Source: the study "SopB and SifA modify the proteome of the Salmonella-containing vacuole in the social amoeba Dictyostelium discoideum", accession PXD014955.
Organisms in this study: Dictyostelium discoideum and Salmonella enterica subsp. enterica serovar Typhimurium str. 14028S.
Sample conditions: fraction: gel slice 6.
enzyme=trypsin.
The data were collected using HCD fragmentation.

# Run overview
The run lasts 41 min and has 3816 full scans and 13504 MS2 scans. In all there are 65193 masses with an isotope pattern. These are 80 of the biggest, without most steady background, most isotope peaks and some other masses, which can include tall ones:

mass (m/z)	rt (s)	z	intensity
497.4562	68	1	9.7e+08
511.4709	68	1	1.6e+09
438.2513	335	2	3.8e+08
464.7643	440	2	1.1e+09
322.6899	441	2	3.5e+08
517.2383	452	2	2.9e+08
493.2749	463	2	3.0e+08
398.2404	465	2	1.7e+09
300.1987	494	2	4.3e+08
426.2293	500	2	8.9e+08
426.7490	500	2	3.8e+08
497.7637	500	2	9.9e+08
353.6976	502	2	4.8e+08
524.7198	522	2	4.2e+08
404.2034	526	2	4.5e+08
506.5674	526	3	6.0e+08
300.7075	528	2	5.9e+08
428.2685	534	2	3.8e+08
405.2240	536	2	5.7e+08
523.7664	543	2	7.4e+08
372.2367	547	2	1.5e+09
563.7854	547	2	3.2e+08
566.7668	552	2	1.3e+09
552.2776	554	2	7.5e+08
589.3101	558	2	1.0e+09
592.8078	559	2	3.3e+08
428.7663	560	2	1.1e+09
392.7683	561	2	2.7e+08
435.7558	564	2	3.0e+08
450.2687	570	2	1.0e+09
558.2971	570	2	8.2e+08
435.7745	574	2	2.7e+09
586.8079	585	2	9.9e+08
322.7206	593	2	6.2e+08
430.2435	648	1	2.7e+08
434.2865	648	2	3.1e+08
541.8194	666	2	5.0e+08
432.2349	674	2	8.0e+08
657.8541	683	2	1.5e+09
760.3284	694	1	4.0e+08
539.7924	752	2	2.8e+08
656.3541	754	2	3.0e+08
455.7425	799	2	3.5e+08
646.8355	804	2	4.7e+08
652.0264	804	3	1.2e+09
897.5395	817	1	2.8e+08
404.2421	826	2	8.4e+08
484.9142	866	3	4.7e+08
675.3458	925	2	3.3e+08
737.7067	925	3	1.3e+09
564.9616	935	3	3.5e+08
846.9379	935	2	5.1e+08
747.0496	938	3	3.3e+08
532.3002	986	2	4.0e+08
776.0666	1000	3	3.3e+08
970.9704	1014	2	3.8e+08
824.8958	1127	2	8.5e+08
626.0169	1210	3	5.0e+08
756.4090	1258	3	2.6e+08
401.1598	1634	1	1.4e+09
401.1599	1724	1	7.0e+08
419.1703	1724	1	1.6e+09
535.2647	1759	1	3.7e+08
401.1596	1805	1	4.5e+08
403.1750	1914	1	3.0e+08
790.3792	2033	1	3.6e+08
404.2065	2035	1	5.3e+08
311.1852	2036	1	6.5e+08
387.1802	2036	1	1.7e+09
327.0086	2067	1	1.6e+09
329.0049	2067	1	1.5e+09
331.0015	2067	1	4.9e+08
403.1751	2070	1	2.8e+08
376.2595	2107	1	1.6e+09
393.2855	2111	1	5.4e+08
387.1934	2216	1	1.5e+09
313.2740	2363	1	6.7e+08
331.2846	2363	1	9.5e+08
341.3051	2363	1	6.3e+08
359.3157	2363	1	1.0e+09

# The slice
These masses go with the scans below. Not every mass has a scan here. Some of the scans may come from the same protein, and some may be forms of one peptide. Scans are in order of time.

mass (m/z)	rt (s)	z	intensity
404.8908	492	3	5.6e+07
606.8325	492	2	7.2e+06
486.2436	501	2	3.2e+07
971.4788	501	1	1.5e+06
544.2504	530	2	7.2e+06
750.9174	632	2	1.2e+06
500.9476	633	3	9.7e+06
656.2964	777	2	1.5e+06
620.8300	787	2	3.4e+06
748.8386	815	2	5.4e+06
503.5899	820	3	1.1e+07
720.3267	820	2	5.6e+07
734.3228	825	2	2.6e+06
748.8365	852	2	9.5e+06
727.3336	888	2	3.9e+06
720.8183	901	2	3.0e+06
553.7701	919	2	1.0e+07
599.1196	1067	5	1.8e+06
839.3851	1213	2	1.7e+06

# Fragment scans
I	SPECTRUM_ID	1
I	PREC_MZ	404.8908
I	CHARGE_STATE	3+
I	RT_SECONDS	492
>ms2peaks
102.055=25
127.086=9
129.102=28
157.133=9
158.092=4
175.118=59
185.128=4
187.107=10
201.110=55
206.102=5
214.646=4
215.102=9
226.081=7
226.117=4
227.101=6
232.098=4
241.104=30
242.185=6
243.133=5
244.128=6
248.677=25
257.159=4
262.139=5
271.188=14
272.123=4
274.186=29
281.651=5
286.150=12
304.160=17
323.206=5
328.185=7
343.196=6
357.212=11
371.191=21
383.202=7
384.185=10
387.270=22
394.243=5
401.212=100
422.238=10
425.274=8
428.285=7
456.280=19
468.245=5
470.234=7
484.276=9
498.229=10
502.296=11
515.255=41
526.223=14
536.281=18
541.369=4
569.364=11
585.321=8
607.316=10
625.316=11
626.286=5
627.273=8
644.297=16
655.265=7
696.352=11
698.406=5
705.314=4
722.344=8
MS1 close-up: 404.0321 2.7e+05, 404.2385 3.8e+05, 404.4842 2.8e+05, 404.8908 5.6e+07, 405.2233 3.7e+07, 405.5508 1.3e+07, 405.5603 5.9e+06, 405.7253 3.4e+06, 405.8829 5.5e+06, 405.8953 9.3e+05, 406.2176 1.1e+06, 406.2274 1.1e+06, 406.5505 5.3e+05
Interpretation: IKDVLENPER
Conf.: 98%
Source protein: Dihydrolipoyllysine-residue succinyltransferase component of 2-oxoglutarate dehydrogenase complex, mitochondrial (odhB, Q869Y7)
Fragment assignments:
175.118,y1+
304.160,y2+
401.212,y3+
201.110,y3++
515.255,y4+
644.297,y5+
242.185,b2+
357.212,b3+
456.280,b4+
569.364,b5+
698.406,b6+
158.092,y1-NH3+
286.150,y2-H2O+
383.202,y3-H2O+
384.185,y3-NH3+
498.229,y4-NH3+
626.286,y5-H2O+
627.273,y5-NH3+
428.285,a4+
541.369,a5+
187.107,int DV-CO
215.102,int DV
227.101,int PE
243.133,int LE
244.128,int KD
328.185,int DVL
343.196,int KDV
102.055,Imm-E

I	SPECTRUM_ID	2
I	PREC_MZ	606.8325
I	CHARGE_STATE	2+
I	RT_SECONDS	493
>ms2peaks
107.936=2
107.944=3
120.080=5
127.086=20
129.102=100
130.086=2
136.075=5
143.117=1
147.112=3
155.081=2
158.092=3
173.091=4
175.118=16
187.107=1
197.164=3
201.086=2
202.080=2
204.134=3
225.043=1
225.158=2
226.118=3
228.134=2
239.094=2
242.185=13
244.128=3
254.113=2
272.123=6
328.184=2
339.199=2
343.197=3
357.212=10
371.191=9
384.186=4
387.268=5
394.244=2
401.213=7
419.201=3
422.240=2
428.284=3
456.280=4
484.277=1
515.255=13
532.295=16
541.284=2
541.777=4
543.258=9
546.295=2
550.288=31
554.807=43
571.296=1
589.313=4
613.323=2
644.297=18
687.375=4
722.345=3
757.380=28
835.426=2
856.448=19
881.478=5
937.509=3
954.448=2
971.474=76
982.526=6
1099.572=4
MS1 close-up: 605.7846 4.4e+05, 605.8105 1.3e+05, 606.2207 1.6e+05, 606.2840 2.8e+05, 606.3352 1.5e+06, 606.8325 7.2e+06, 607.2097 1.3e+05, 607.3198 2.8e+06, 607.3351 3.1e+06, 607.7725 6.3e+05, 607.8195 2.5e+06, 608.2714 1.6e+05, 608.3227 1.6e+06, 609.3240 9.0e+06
The same neutral mass as scan 1, at another charge and at about the same time. The peaks in common include that scan's b2+, b3+, b4+, y1+, y3+, y4+ and y5+.
Interpretation: IKDVLENPER
Conf.: 99%
Source protein: Dihydrolipoyllysine-residue succinyltransferase component of 2-oxoglutarate dehydrogenase complex, mitochondrial (odhB, Q869Y7)
Fragment assignments:
175.118,y1+
401.213,y3+
515.255,y4+
644.297,y5+
757.380,y6+
856.448,y7+
971.474,y8+
1099.572,y9+
550.288,y9++
242.185,b2+
357.212,b3+
456.280,b4+
158.092,y1-NH3+
384.186,y3-NH3+
954.448,y8-NH3+
541.284,y9-H2O++
541.777,y9-NH3++
225.158,b2-NH3+
339.199,b3-H2O+
428.284,a4+
244.128,int KD
328.184,int DVL
343.197,int KDV

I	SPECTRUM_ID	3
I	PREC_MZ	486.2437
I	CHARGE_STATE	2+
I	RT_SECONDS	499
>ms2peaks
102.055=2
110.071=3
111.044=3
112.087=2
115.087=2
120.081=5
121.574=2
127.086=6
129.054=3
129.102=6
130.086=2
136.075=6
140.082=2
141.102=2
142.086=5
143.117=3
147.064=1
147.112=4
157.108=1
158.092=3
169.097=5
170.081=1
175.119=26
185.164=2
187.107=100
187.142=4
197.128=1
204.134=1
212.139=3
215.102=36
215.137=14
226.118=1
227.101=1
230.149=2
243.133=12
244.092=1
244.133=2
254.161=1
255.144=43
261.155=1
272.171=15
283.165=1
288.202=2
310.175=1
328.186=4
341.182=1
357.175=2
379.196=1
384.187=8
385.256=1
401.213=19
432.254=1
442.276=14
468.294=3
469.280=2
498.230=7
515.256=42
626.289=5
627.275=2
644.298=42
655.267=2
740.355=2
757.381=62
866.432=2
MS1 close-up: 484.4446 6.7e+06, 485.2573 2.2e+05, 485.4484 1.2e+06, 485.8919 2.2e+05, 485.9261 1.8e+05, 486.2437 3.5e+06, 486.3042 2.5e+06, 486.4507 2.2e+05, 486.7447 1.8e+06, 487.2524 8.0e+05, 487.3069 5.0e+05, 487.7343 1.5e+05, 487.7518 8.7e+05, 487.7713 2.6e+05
Relative to scan 2, this peptide measures about 241.18 Da lighter. The peaks in common include that scan's y1+, y3+, y4+, y5+ and y6+. Shifted by that mass: scan 2's b4+ to 215.102 (b2+ here).
Interpretation: DVLENPER
Conf.: 98%
Source protein: Dihydrolipoyllysine-residue succinyltransferase component of 2-oxoglutarate dehydrogenase complex, mitochondrial (odhB, Q869Y7)
Fragment assignments:
175.119,y1+
401.213,y3+
515.256,y4+
644.298,y5+
757.381,y6+
379.196,y6++
215.102,b2+
328.186,b3+
157.108,y1-H2O+
158.092,y1-NH3+
384.187,y3-NH3+
498.230,y4-NH3+
626.289,y5-H2O+
627.275,y5-NH3+
740.355,y6-NH3+
310.175,b3-H2O+
187.107,a2+
215.137,int LE-CO
227.101,int PE
243.133,int LE
244.092,int EN
357.175,int LEN
102.055,Imm-E
112.087,Imm-R-NH3

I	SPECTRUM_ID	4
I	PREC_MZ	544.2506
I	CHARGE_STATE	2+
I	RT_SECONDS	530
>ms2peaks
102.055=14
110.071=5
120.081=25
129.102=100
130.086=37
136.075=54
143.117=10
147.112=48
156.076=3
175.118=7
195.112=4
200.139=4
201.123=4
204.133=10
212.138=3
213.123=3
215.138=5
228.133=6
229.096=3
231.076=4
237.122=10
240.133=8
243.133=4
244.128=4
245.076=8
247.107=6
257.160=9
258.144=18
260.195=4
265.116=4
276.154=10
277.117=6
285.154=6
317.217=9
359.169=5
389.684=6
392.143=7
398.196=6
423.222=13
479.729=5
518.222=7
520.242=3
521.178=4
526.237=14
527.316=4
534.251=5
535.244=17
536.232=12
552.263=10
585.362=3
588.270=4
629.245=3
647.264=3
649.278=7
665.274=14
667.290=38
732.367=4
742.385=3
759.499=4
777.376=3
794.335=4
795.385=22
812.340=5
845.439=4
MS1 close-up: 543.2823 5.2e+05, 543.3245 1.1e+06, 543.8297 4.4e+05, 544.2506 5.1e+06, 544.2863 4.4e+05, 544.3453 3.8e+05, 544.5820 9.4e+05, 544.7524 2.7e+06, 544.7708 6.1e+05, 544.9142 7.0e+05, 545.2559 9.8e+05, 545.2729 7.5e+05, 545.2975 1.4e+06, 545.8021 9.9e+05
Interpretation: [Formyl]-TYKDEFEK
Conf.: 90%
Source protein: Dihydrolipoyllysine-residue succinyltransferase component of 2-oxoglutarate dehydrogenase complex, mitochondrial (odhB, Q869Y7)
Fragment assignments:
147.112,y1+
276.154,y2+
423.222,y3+
552.263,y4+
667.290,y5+
795.385,y6+
398.196,y6++
479.729,y7++
536.232,b4+
665.274,b5+
812.340,b6+
129.102,y1-H2O+
130.086,y1-NH3+
258.144,y2-H2O+
534.251,y4-H2O+
649.278,y5-H2O+
777.376,y6-H2O+
389.684,y6-NH3++
518.222,b4-H2O+
647.264,b5-H2O+
794.335,b6-H2O+
102.055,a1+
265.116,a2+
535.244,precursor-H2O++
244.128,int KD
245.076,int DE
277.117,int EF
392.143,int DEF
520.242,int KDEF
120.081,Imm-F
136.075,Imm-Y

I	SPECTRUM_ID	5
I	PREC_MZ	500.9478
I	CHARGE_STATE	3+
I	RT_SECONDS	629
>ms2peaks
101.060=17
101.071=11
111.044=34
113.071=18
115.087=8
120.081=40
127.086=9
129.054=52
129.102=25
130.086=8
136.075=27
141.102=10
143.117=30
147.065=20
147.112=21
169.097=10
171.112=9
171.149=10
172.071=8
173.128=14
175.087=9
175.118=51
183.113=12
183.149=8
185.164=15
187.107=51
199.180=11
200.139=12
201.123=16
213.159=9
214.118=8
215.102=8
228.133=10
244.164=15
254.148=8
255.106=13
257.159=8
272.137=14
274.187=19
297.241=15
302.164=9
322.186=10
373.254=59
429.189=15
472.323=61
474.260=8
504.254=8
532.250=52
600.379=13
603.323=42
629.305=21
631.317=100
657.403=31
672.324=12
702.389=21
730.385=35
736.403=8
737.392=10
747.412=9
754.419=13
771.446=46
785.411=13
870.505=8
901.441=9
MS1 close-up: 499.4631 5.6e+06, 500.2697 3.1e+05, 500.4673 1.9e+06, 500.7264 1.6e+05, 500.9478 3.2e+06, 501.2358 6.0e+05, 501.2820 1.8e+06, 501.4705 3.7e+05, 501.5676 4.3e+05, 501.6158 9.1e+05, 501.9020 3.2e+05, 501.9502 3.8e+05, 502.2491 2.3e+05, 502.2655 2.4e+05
Interpretation: DRPYVVNGQVVVR
Conf.: 99%
Source protein: Dihydrolipoyllysine-residue succinyltransferase component of 2-oxoglutarate dehydrogenase complex, mitochondrial (odhB, Q869Y7)
Fragment assignments:
175.118,y1+
274.187,y2+
373.254,y3+
472.323,y4+
600.379,y5+
657.403,y6+
771.446,y7+
870.505,y8+
272.137,b2+
532.250,b4+
631.317,b5+
730.385,b6+
901.441,b8+
257.159,y2-NH3+
754.419,y7-NH3+
255.106,b2-NH3+
504.254,a4+
603.323,a5+
702.389,a6+
172.071,int NG
200.139,int QV-CO
214.118,int VN
228.133,int QV
101.071,Imm-Q
136.075,Imm-Y

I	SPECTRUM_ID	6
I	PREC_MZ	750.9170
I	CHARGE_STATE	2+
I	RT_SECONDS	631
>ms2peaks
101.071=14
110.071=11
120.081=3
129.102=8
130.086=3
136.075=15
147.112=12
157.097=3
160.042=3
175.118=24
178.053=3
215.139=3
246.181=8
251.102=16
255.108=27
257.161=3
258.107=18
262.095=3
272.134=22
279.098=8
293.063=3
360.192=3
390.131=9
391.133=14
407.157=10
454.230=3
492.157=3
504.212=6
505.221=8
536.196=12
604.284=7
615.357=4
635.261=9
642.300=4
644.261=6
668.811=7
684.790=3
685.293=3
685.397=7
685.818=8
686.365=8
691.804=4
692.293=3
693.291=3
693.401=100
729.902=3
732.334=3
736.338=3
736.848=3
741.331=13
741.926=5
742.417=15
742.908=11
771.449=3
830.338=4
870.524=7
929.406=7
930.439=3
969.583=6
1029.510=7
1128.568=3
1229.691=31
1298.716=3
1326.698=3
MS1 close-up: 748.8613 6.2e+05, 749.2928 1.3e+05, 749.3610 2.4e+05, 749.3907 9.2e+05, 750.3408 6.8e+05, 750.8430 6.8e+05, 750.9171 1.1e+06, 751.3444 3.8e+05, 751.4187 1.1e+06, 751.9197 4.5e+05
Same neutral mass as scan 5, in a different charge state and at about the same time. Shared peaks include that scan's b2+, y1+, y7+ and y8+.
Interpretation: DRPYVVNGQVVVR
Conf.: 99%
Source protein: Dihydrolipoyllysine-residue succinyltransferase component of 2-oxoglutarate dehydrogenase complex, mitochondrial (odhB, Q869Y7)
Fragment assignments:
175.118,y1+
771.449,y7+
870.524,y8+
969.583,y9+
1229.691,y11+
615.357,y11++
693.401,y12++
272.134,b2+
1029.510,b9+
1128.568,b10+
1326.698,b12+
257.161,y2-NH3+
255.108,b2-NH3+
1298.716,a12+
741.926,precursor-H2O++
742.417,precursor-NH3++
360.192,int PYV
101.071,Imm-Q
136.075,Imm-Y

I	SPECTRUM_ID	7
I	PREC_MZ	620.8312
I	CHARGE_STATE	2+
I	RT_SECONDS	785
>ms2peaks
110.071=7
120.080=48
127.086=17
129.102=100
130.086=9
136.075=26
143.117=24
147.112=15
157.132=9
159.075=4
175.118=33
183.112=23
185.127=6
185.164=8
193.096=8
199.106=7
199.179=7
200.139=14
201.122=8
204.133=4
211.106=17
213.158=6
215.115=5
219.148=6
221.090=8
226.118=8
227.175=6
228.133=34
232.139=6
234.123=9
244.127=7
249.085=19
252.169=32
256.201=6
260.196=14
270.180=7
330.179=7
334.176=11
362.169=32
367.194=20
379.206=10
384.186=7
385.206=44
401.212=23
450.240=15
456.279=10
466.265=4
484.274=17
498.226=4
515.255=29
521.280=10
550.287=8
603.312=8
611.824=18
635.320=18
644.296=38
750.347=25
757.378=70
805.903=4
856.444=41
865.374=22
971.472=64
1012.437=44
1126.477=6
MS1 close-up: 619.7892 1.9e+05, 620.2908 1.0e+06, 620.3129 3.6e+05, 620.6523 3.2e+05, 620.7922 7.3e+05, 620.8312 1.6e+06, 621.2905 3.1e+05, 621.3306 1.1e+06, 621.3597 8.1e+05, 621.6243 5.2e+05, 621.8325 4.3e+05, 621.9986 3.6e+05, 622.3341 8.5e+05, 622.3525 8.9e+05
Compared with scan 1, the neutral mass is about 28.00 Da heavier. The peaks in common include that scan's y1+, y3+, y4+ and y5+. Shifted by that mass: that scan's b2+ to 270.180, b3+ to 385.206, b4+ to 484.274.
Interpretation: [Formyl]-IKDVLENPER
Conf.: 90%
Source protein: Dihydrolipoyllysine-residue succinyltransferase component of 2-oxoglutarate dehydrogenase complex, mitochondrial (odhB, Q869Y7)
Fragment assignments:
175.118,y1+
401.212,y3+
515.255,y4+
644.296,y5+
757.378,y6+
856.444,y7+
971.472,y8+
550.287,y9++
270.180,b2+
385.206,b3+
484.274,b4+
384.186,y3-NH3+
498.226,y4-NH3+
252.169,b2-H2O+
367.194,b3-H2O+
466.265,b4-H2O+
456.279,a4+
611.824,precursor-H2O++

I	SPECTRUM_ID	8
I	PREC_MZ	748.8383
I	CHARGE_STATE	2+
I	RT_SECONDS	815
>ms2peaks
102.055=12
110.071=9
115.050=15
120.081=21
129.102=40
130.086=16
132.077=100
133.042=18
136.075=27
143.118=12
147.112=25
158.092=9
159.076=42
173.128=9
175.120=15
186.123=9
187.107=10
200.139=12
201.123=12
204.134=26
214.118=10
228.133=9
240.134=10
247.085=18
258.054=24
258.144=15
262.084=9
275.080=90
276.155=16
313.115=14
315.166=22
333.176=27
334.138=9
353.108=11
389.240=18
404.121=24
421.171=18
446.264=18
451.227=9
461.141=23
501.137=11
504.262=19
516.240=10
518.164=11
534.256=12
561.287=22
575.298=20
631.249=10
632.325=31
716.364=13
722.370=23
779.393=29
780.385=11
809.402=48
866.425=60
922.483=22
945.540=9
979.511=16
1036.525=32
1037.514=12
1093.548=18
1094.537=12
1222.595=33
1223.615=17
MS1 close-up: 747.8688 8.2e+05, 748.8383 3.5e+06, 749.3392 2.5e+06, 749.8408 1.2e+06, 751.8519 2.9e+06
Interpretation: NC[Carbamidomethyl]ENLSFAD[Carbamidomethyl]IEK
Conf.: 45%
Also possible: NC[Carbamidomethyl]ENLSFADIE[Carbamidomethyl]K (confidence 25%)
Source protein: Dihydrolipoyllysine-residue succinyltransferase component of 2-oxoglutarate dehydrogenase complex, mitochondrial (odhB, Q869Y7), if the peptide is right
Fragment assignments for the leading candidate:
147.112,y1+
276.155,y2+
389.240,y3+
561.287,y4+
632.325,y5+
779.393,y6+
866.425,y7+
979.511,y8+
1093.548,y9+
1222.595,y10+
275.080,b2+
404.121,b3+
518.164,b4+
631.249,b5+
129.102,y1-H2O+
130.086,y1-NH3+
258.144,y2-H2O+
258.054,b2-NH3+
501.137,b4-NH3+
247.085,a2+
315.166,int NLS
102.055,Imm-E
120.081,Imm-F
133.042,Imm-C(cam)

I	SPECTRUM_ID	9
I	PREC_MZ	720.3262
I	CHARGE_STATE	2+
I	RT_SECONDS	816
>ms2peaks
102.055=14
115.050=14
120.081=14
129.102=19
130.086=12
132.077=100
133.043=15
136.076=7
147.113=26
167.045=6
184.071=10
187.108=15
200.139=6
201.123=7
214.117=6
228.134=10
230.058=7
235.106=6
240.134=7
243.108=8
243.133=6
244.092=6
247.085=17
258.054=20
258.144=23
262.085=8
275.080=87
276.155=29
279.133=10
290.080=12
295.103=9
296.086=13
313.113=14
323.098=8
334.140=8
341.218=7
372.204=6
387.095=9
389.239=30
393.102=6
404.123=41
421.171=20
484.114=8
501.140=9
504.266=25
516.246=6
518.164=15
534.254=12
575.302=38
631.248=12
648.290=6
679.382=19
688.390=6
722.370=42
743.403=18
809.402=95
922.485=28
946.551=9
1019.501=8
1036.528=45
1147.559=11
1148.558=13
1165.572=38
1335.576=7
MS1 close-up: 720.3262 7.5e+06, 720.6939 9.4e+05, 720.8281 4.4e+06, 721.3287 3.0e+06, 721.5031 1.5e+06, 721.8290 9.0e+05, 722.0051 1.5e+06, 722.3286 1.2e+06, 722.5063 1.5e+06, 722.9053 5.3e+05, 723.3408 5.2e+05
Interpretation: NC[Carbamidomethyl]ENLSFADIEK
Conf.: 99%
Source protein: Dihydrolipoyllysine-residue succinyltransferase component of 2-oxoglutarate dehydrogenase complex, mitochondrial (odhB, Q869Y7)
Fragment assignments:
147.113,y1+
276.155,y2+
389.239,y3+
504.266,y4+
575.302,y5+
722.370,y6+
809.402,y7+
922.485,y8+
1036.528,y9+
1165.572,y10+
275.080,b2+
404.123,b3+
518.164,b4+
631.248,b5+
129.102,y1-H2O+
130.086,y1-NH3+
258.144,y2-H2O+
1019.501,y9-NH3+
1147.559,y10-H2O+
258.054,b2-NH3+
387.095,b3-NH3+
501.140,b4-NH3+
247.085,a2+
200.139,int NL-CO
201.123,int LS
228.134,int NL
235.106,int SF
243.133,int IE
244.092,int EN
262.085,int C[Carbamidomethyl]E-CO
290.080,int C[Carbamidomethyl]E
334.140,int FAD
421.171,int SFAD
102.055,Imm-E
120.081,Imm-F
133.043,Imm-C(cam)
1148.558,y10-H2O+ isotope

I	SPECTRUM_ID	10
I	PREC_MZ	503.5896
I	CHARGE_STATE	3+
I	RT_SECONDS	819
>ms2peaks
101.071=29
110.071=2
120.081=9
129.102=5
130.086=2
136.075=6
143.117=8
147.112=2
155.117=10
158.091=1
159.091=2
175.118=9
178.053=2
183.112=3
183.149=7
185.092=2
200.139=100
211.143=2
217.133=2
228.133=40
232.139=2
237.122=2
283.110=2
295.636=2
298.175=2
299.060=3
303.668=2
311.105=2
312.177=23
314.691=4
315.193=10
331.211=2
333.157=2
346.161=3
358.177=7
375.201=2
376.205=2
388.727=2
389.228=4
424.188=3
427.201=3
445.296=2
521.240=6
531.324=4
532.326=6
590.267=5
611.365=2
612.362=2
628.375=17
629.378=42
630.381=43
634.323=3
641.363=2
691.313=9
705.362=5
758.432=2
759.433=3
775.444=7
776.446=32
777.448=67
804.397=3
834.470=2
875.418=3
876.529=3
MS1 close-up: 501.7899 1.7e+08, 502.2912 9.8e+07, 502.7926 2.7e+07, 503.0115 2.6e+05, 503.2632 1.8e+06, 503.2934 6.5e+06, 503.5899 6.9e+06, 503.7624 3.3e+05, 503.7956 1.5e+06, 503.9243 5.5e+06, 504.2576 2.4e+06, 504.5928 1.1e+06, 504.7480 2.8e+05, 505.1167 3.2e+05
Interpretation: PIM[Oxidation]YLALTYDHR
Conf.: 99%
Source protein: Dihydrolipoyllysine-residue succinyltransferase component of 2-oxoglutarate dehydrogenase complex, mitochondrial (odhB, Q869Y7)
Fragment assignments:
175.118,y1+
312.177,y2+
427.201,y3+
590.267,y4+
295.636,y4++
691.313,y5+
346.161,y5++
804.397,y6+
211.143,b2+
358.177,b3+
521.240,b4+
634.323,b5+
705.362,b6+
158.091,y1-NH3+
641.363,b6-CH4SO+
183.149,a2+
110.071,Imm-H
136.075,Imm-Y

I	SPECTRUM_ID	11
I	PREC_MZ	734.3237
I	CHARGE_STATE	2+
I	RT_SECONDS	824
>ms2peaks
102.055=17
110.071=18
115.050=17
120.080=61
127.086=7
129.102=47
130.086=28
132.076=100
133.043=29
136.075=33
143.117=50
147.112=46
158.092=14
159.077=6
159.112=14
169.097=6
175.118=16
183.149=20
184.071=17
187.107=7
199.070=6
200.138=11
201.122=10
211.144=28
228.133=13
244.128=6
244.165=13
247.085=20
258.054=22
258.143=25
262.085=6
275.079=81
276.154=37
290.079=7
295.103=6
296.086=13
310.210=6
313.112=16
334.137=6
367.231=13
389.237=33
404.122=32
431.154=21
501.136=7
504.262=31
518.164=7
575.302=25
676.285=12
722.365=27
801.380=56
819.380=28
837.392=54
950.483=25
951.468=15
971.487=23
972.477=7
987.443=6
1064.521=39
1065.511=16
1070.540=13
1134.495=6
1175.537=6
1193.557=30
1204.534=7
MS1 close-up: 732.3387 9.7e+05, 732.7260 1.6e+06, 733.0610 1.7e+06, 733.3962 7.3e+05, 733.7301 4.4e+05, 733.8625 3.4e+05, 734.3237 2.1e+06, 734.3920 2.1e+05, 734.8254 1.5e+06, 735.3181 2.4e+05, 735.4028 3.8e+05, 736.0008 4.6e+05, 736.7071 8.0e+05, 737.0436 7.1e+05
Against scan 9, this peptide measures about 28.00 Da heavier. Recurring here: that scan's b3+, b4+, y1+, y2+, y3+, y4+, y5+ and y6+. Shifted by that mass: that scan's y7+ to 837.392, y8+ to 950.483, y9+ to 1064.521, y10+ to 1193.557.
Interpretation: NC[Carbamidomethyl]ENLS[Formyl]FADIEK
Conf.: 90%
Source protein: Dihydrolipoyllysine-residue succinyltransferase component of 2-oxoglutarate dehydrogenase complex, mitochondrial (odhB, Q869Y7)
Fragment assignments:
147.112,y1+
276.154,y2+
389.237,y3+
504.262,y4+
575.302,y5+
722.365,y6+
837.392,y7+
950.483,y8+
1064.521,y9+
1193.557,y10+
275.079,b2+
404.122,b3+
518.164,b4+
129.102,y1-H2O+
130.086,y1-NH3+
258.143,y2-H2O+
819.380,y7-H2O+
1175.537,y10-H2O+
258.054,b2-NH3+
501.136,b4-NH3+
247.085,a2+
200.138,int NL-CO
228.133,int NL
262.085,int C[Carbamidomethyl]E-CO
290.079,int C[Carbamidomethyl]E
334.137,int S[Formyl]FA
102.055,Imm-E
120.080,Imm-F
133.043,Imm-C(cam)

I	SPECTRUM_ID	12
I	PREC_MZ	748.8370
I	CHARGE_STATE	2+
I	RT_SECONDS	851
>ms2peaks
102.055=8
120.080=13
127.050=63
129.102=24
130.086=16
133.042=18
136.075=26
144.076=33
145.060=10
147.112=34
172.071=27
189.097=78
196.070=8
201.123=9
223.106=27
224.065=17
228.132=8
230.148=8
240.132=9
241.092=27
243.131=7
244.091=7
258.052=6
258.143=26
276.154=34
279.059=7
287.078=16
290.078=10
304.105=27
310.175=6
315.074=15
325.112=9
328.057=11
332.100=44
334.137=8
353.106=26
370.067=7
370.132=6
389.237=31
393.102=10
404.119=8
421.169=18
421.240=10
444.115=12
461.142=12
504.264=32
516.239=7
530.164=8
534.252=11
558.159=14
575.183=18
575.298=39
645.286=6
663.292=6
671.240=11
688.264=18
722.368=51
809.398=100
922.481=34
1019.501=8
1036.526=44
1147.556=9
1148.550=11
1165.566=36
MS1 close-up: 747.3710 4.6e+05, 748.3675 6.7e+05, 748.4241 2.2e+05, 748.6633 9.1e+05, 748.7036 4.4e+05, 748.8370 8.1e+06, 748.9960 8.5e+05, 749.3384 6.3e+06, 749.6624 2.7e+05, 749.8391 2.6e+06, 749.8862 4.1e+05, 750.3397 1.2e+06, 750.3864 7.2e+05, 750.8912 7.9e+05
Against scan 9, the neutral mass is about 57.02 Da heavier. Recurring here: that scan's y3+, y4+, y5+, y6+, y7+, y8+, y9+ and y10+. Shifted by that mass: that scan's b2+ to 332.100, b3+ to 461.142, b4+ to 575.183, b5+ to 688.264.
Interpretation: [Carbamidomethyl]-NC[Carbamidomethyl]ENLSFADIEK
Conf.: 65%
Source protein: Dihydrolipoyllysine-residue succinyltransferase component of 2-oxoglutarate dehydrogenase complex, mitochondrial (odhB, Q869Y7), if the peptide is right
Fragment assignments:
147.112,y1+
276.154,y2+
389.237,y3+
504.264,y4+
575.298,y5+
722.368,y6+
809.398,y7+
922.481,y8+
1036.526,y9+
1165.566,y10+
172.071,b1+
332.100,b2+
461.142,b3+
575.183,b4+
688.264,b5+
129.102,y1-H2O+
130.086,y1-NH3+
258.143,y2-H2O+
1019.501,y9-NH3+
1147.556,y10-H2O+
1148.550,y10-NH3+
315.074,b2-NH3+
444.115,b3-NH3+
558.159,b4-NH3+
671.240,b5-NH3+
144.076,a1+
304.105,a2+
201.123,int LS
228.132,int NL
243.131,int IE
244.091,int EN
290.078,int C[Carbamidomethyl]E
334.137,int FAD
404.119,int C[Carbamidomethyl]EN
421.169,int SFAD
102.055,Imm-E
120.080,Imm-F
133.042,Imm-C(cam)

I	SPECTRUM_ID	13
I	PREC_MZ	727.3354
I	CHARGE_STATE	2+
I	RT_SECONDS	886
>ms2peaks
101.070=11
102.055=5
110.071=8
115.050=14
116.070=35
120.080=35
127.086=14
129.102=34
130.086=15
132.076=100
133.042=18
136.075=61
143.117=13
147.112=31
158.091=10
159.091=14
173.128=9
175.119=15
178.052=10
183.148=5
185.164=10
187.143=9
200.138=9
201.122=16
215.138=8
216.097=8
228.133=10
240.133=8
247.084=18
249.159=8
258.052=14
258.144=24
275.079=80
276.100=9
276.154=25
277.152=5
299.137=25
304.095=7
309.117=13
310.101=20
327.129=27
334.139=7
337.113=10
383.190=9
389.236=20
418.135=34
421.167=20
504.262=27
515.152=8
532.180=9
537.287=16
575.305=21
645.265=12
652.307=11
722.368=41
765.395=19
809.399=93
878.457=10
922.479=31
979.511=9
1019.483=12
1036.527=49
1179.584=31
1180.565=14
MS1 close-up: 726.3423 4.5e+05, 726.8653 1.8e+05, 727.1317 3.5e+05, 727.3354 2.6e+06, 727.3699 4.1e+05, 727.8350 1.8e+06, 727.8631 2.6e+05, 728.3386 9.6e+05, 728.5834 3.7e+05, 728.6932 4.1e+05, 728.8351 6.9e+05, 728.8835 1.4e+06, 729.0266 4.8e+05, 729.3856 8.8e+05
Relative to scan 9, the neutral mass is about 14.02 Da heavier. The peaks in common include that scan's y2+, y3+, y4+, y5+, y6+, y7+, y8+ and y9+. Shifted by that mass: that scan's b3+ to 418.135, b4+ to 532.180, b5+ to 645.265, y10+ to 1179.584.
Interpretation: NC[Carbamidomethyl]E[Methyl]NLSFADIEK
Conf.: 90%
Source protein: Dihydrolipoyllysine-residue succinyltransferase component of 2-oxoglutarate dehydrogenase complex, mitochondrial (odhB, Q869Y7)
Fragment assignments:
147.112,y1+
276.154,y2+
389.236,y3+
504.262,y4+
575.305,y5+
722.368,y6+
809.399,y7+
922.479,y8+
1036.527,y9+
1179.584,y10+
275.079,b2+
418.135,b3+
532.180,b4+
645.265,b5+
129.102,y1-H2O+
130.086,y1-NH3+
258.144,y2-H2O+
258.052,b2-NH3+
515.152,b4-NH3+
247.084,a2+
173.128,int LS-CO
200.138,int NL-CO
201.122,int LS
228.133,int NL
276.100,int C[Carbamidomethyl]E[Methyl]-CO
304.095,int C[Carbamidomethyl]E[Methyl]
334.139,int FAD
421.167,int SFAD
102.055,Imm-E
120.080,Imm-F
133.042,Imm-C(cam)

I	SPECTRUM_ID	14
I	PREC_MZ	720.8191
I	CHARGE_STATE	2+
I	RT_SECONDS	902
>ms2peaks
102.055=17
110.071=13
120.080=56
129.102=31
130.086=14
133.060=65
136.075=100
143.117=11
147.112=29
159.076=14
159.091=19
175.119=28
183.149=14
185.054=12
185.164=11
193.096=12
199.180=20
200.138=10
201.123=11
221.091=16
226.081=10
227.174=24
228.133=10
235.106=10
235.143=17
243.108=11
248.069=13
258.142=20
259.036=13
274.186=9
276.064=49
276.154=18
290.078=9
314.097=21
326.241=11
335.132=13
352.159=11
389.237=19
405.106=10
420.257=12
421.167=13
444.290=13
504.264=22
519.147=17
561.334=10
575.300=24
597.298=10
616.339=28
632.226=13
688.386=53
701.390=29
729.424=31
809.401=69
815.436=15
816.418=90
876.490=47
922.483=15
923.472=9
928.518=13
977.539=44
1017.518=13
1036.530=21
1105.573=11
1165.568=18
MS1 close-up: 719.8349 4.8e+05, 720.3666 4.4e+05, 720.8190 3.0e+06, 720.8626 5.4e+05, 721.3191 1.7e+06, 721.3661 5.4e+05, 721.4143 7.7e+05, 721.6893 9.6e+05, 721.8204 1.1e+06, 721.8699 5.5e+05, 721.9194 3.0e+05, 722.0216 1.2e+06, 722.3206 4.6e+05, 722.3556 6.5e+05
Relative to scan 9, the neutral mass is about 0.99 Da heavier. Recurring here: that scan's y2+, y3+, y4+, y5+, y7+, y8+, y9+ and y10+. Shifted by that mass: that scan's b2+ to 276.064, b3+ to 405.106, b4+ to 519.147, b5+ to 632.226.
Interpretation: N[Deamidated]C[Carbamidomethyl]ENLSFADIEK
Conf.: 99%
Source protein: Dihydrolipoyllysine-residue succinyltransferase component of 2-oxoglutarate dehydrogenase complex, mitochondrial (odhB, Q869Y7)
Fragment assignments:
147.112,y1+
276.154,y2+
389.237,y3+
504.264,y4+
575.300,y5+
809.401,y7+
922.483,y8+
1036.530,y9+
1165.568,y10+
276.064,b2+
405.106,b3+
519.147,b4+
632.226,b5+
129.102,y1-H2O+
130.086,y1-NH3+
258.142,y2-H2O+
259.036,b2-NH3+
248.069,a2+
421.167,int SFAD
102.055,Imm-E
120.080,Imm-F

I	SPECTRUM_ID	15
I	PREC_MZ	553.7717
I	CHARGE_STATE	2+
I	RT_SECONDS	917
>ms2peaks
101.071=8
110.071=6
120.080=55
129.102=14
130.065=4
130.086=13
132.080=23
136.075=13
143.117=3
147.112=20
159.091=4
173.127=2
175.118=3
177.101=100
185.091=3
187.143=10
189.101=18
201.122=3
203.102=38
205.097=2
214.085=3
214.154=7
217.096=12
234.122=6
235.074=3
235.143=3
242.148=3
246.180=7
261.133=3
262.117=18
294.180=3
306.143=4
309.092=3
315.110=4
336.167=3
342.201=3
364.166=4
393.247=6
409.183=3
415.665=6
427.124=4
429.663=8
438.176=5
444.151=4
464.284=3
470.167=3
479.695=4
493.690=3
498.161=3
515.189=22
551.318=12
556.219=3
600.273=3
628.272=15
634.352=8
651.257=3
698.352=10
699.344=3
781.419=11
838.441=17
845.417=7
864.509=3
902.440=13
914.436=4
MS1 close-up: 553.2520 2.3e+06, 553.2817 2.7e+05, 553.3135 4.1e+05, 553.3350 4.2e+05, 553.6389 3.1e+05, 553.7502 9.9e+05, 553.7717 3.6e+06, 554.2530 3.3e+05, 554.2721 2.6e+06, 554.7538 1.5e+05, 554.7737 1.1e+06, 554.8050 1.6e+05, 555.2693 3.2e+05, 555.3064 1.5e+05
Interpretation: [Carbamidomethyl]-FGFM[Oxidation]SAFVK
Conf.: 85%
Source protein: Dihydrolipoyllysine-residue succinyltransferase component of 2-oxoglutarate dehydrogenase complex, mitochondrial (odhB, Q869Y7)
Fragment assignments:
147.112,y1+
246.180,y2+
393.247,y3+
464.284,y4+
551.318,y5+
698.352,y6+
845.417,y7+
902.440,y8+
205.097,b1+
262.117,b2+
409.183,b3+
556.219,b4+
129.102,y1-H2O+
130.086,y1-NH3+
634.352,y6-CH4SO+
781.419,y7-CH4SO+
838.441,y8-CH4SO+
177.101,a1+
234.122,a2+
235.074,int M[Oxidation]S
306.143,int SAF
120.080,Imm-F

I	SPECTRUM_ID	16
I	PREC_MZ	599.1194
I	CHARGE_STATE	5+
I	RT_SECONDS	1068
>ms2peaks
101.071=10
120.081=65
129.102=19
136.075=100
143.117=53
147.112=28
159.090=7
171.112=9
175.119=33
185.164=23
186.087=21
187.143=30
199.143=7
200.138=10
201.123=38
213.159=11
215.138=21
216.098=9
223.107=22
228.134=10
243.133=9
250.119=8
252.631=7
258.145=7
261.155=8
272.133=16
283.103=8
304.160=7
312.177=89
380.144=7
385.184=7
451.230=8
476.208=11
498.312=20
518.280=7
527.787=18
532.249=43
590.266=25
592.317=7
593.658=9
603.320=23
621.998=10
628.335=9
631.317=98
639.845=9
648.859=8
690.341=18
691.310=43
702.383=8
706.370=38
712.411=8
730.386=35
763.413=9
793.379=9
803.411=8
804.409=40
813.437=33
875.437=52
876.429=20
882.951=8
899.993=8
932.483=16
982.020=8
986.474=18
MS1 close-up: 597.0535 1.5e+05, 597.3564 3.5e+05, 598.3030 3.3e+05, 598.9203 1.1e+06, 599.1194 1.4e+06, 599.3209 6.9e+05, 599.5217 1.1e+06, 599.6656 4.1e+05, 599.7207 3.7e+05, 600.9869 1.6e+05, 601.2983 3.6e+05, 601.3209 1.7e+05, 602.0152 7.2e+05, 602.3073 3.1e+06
Interpretation: DRPYVVNGQVVVRPIM[Oxidation]YLALTYDHR picked at isotope +1
Conf.: 98%
Source protein: Dihydrolipoyllysine-residue succinyltransferase component of 2-oxoglutarate dehydrogenase complex, mitochondrial (odhB, Q869Y7)
Fragment assignments:
175.119,y1+
312.177,y2+
590.266,y4+
691.310,y5+
804.409,y6+
875.437,y7+
272.133,b2+
532.249,b4+
631.317,b5+
730.386,b6+
451.230,b8++
603.320,a5+
186.087,int GQ
187.143,int LT-CO
199.143,int VV
200.138,int QV-CO
215.138,int LT
228.134,int QV
380.144,int TYD
101.071,Imm-Q
136.075,Imm-Y

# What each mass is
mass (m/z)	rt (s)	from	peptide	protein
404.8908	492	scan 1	IKDVLENPER	odhB
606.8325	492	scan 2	IKDVLENPER	odhB
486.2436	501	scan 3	DVLENPER	odhB
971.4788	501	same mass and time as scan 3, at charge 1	DVLENPER	odhB
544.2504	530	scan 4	[Formyl]-TYKDEFEK	odhB
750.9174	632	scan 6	DRPYVVNGQVVVR	odhB
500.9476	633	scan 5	DRPYVVNGQVVVR	odhB
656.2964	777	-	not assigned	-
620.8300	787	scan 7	[Formyl]-IKDVLENPER	odhB
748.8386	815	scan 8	NC[Carbamidomethyl]ENLSFAD[Carbamidomethyl]IEK (only a guess)	odhB, if the peptide is right
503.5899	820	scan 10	PIM[Oxidation]YLALTYDHR	odhB
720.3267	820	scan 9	NC[Carbamidomethyl]ENLSFADIEK	odhB
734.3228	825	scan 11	NC[Carbamidomethyl]ENLS[Formyl]FADIEK	odhB
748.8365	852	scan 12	[Carbamidomethyl]-NC[Carbamidomethyl]ENLSFADIEK (uncertain)	odhB, if the peptide is right
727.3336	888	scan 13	NC[Carbamidomethyl]E[Methyl]NLSFADIEK	odhB
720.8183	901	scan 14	N[Deamidated]C[Carbamidomethyl]ENLSFADIEK	odhB
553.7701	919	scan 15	[Carbamidomethyl]-FGFM[Oxidation]SAFVK	odhB
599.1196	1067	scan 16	DRPYVVNGQVVVRPIM[Oxidation]YLALTYDHR picked at isotope +1	odhB
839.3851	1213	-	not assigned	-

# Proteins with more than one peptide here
- Scans 1, 2, 3, 4, 5, 6, 7, 9, 10, 11, 13, 14, 15 and 16: 8 peptides of Dihydrolipoyllysine-residue succinyltransferase component of 2-oxoglutarate dehydrogenase complex, mitochondrial (odhB, Q869Y7). These scans cover residues 253-260, 266-274, 320-331, 387-411 and 425-434 of its 439 residues. Scans 8 and 12 may belong here too.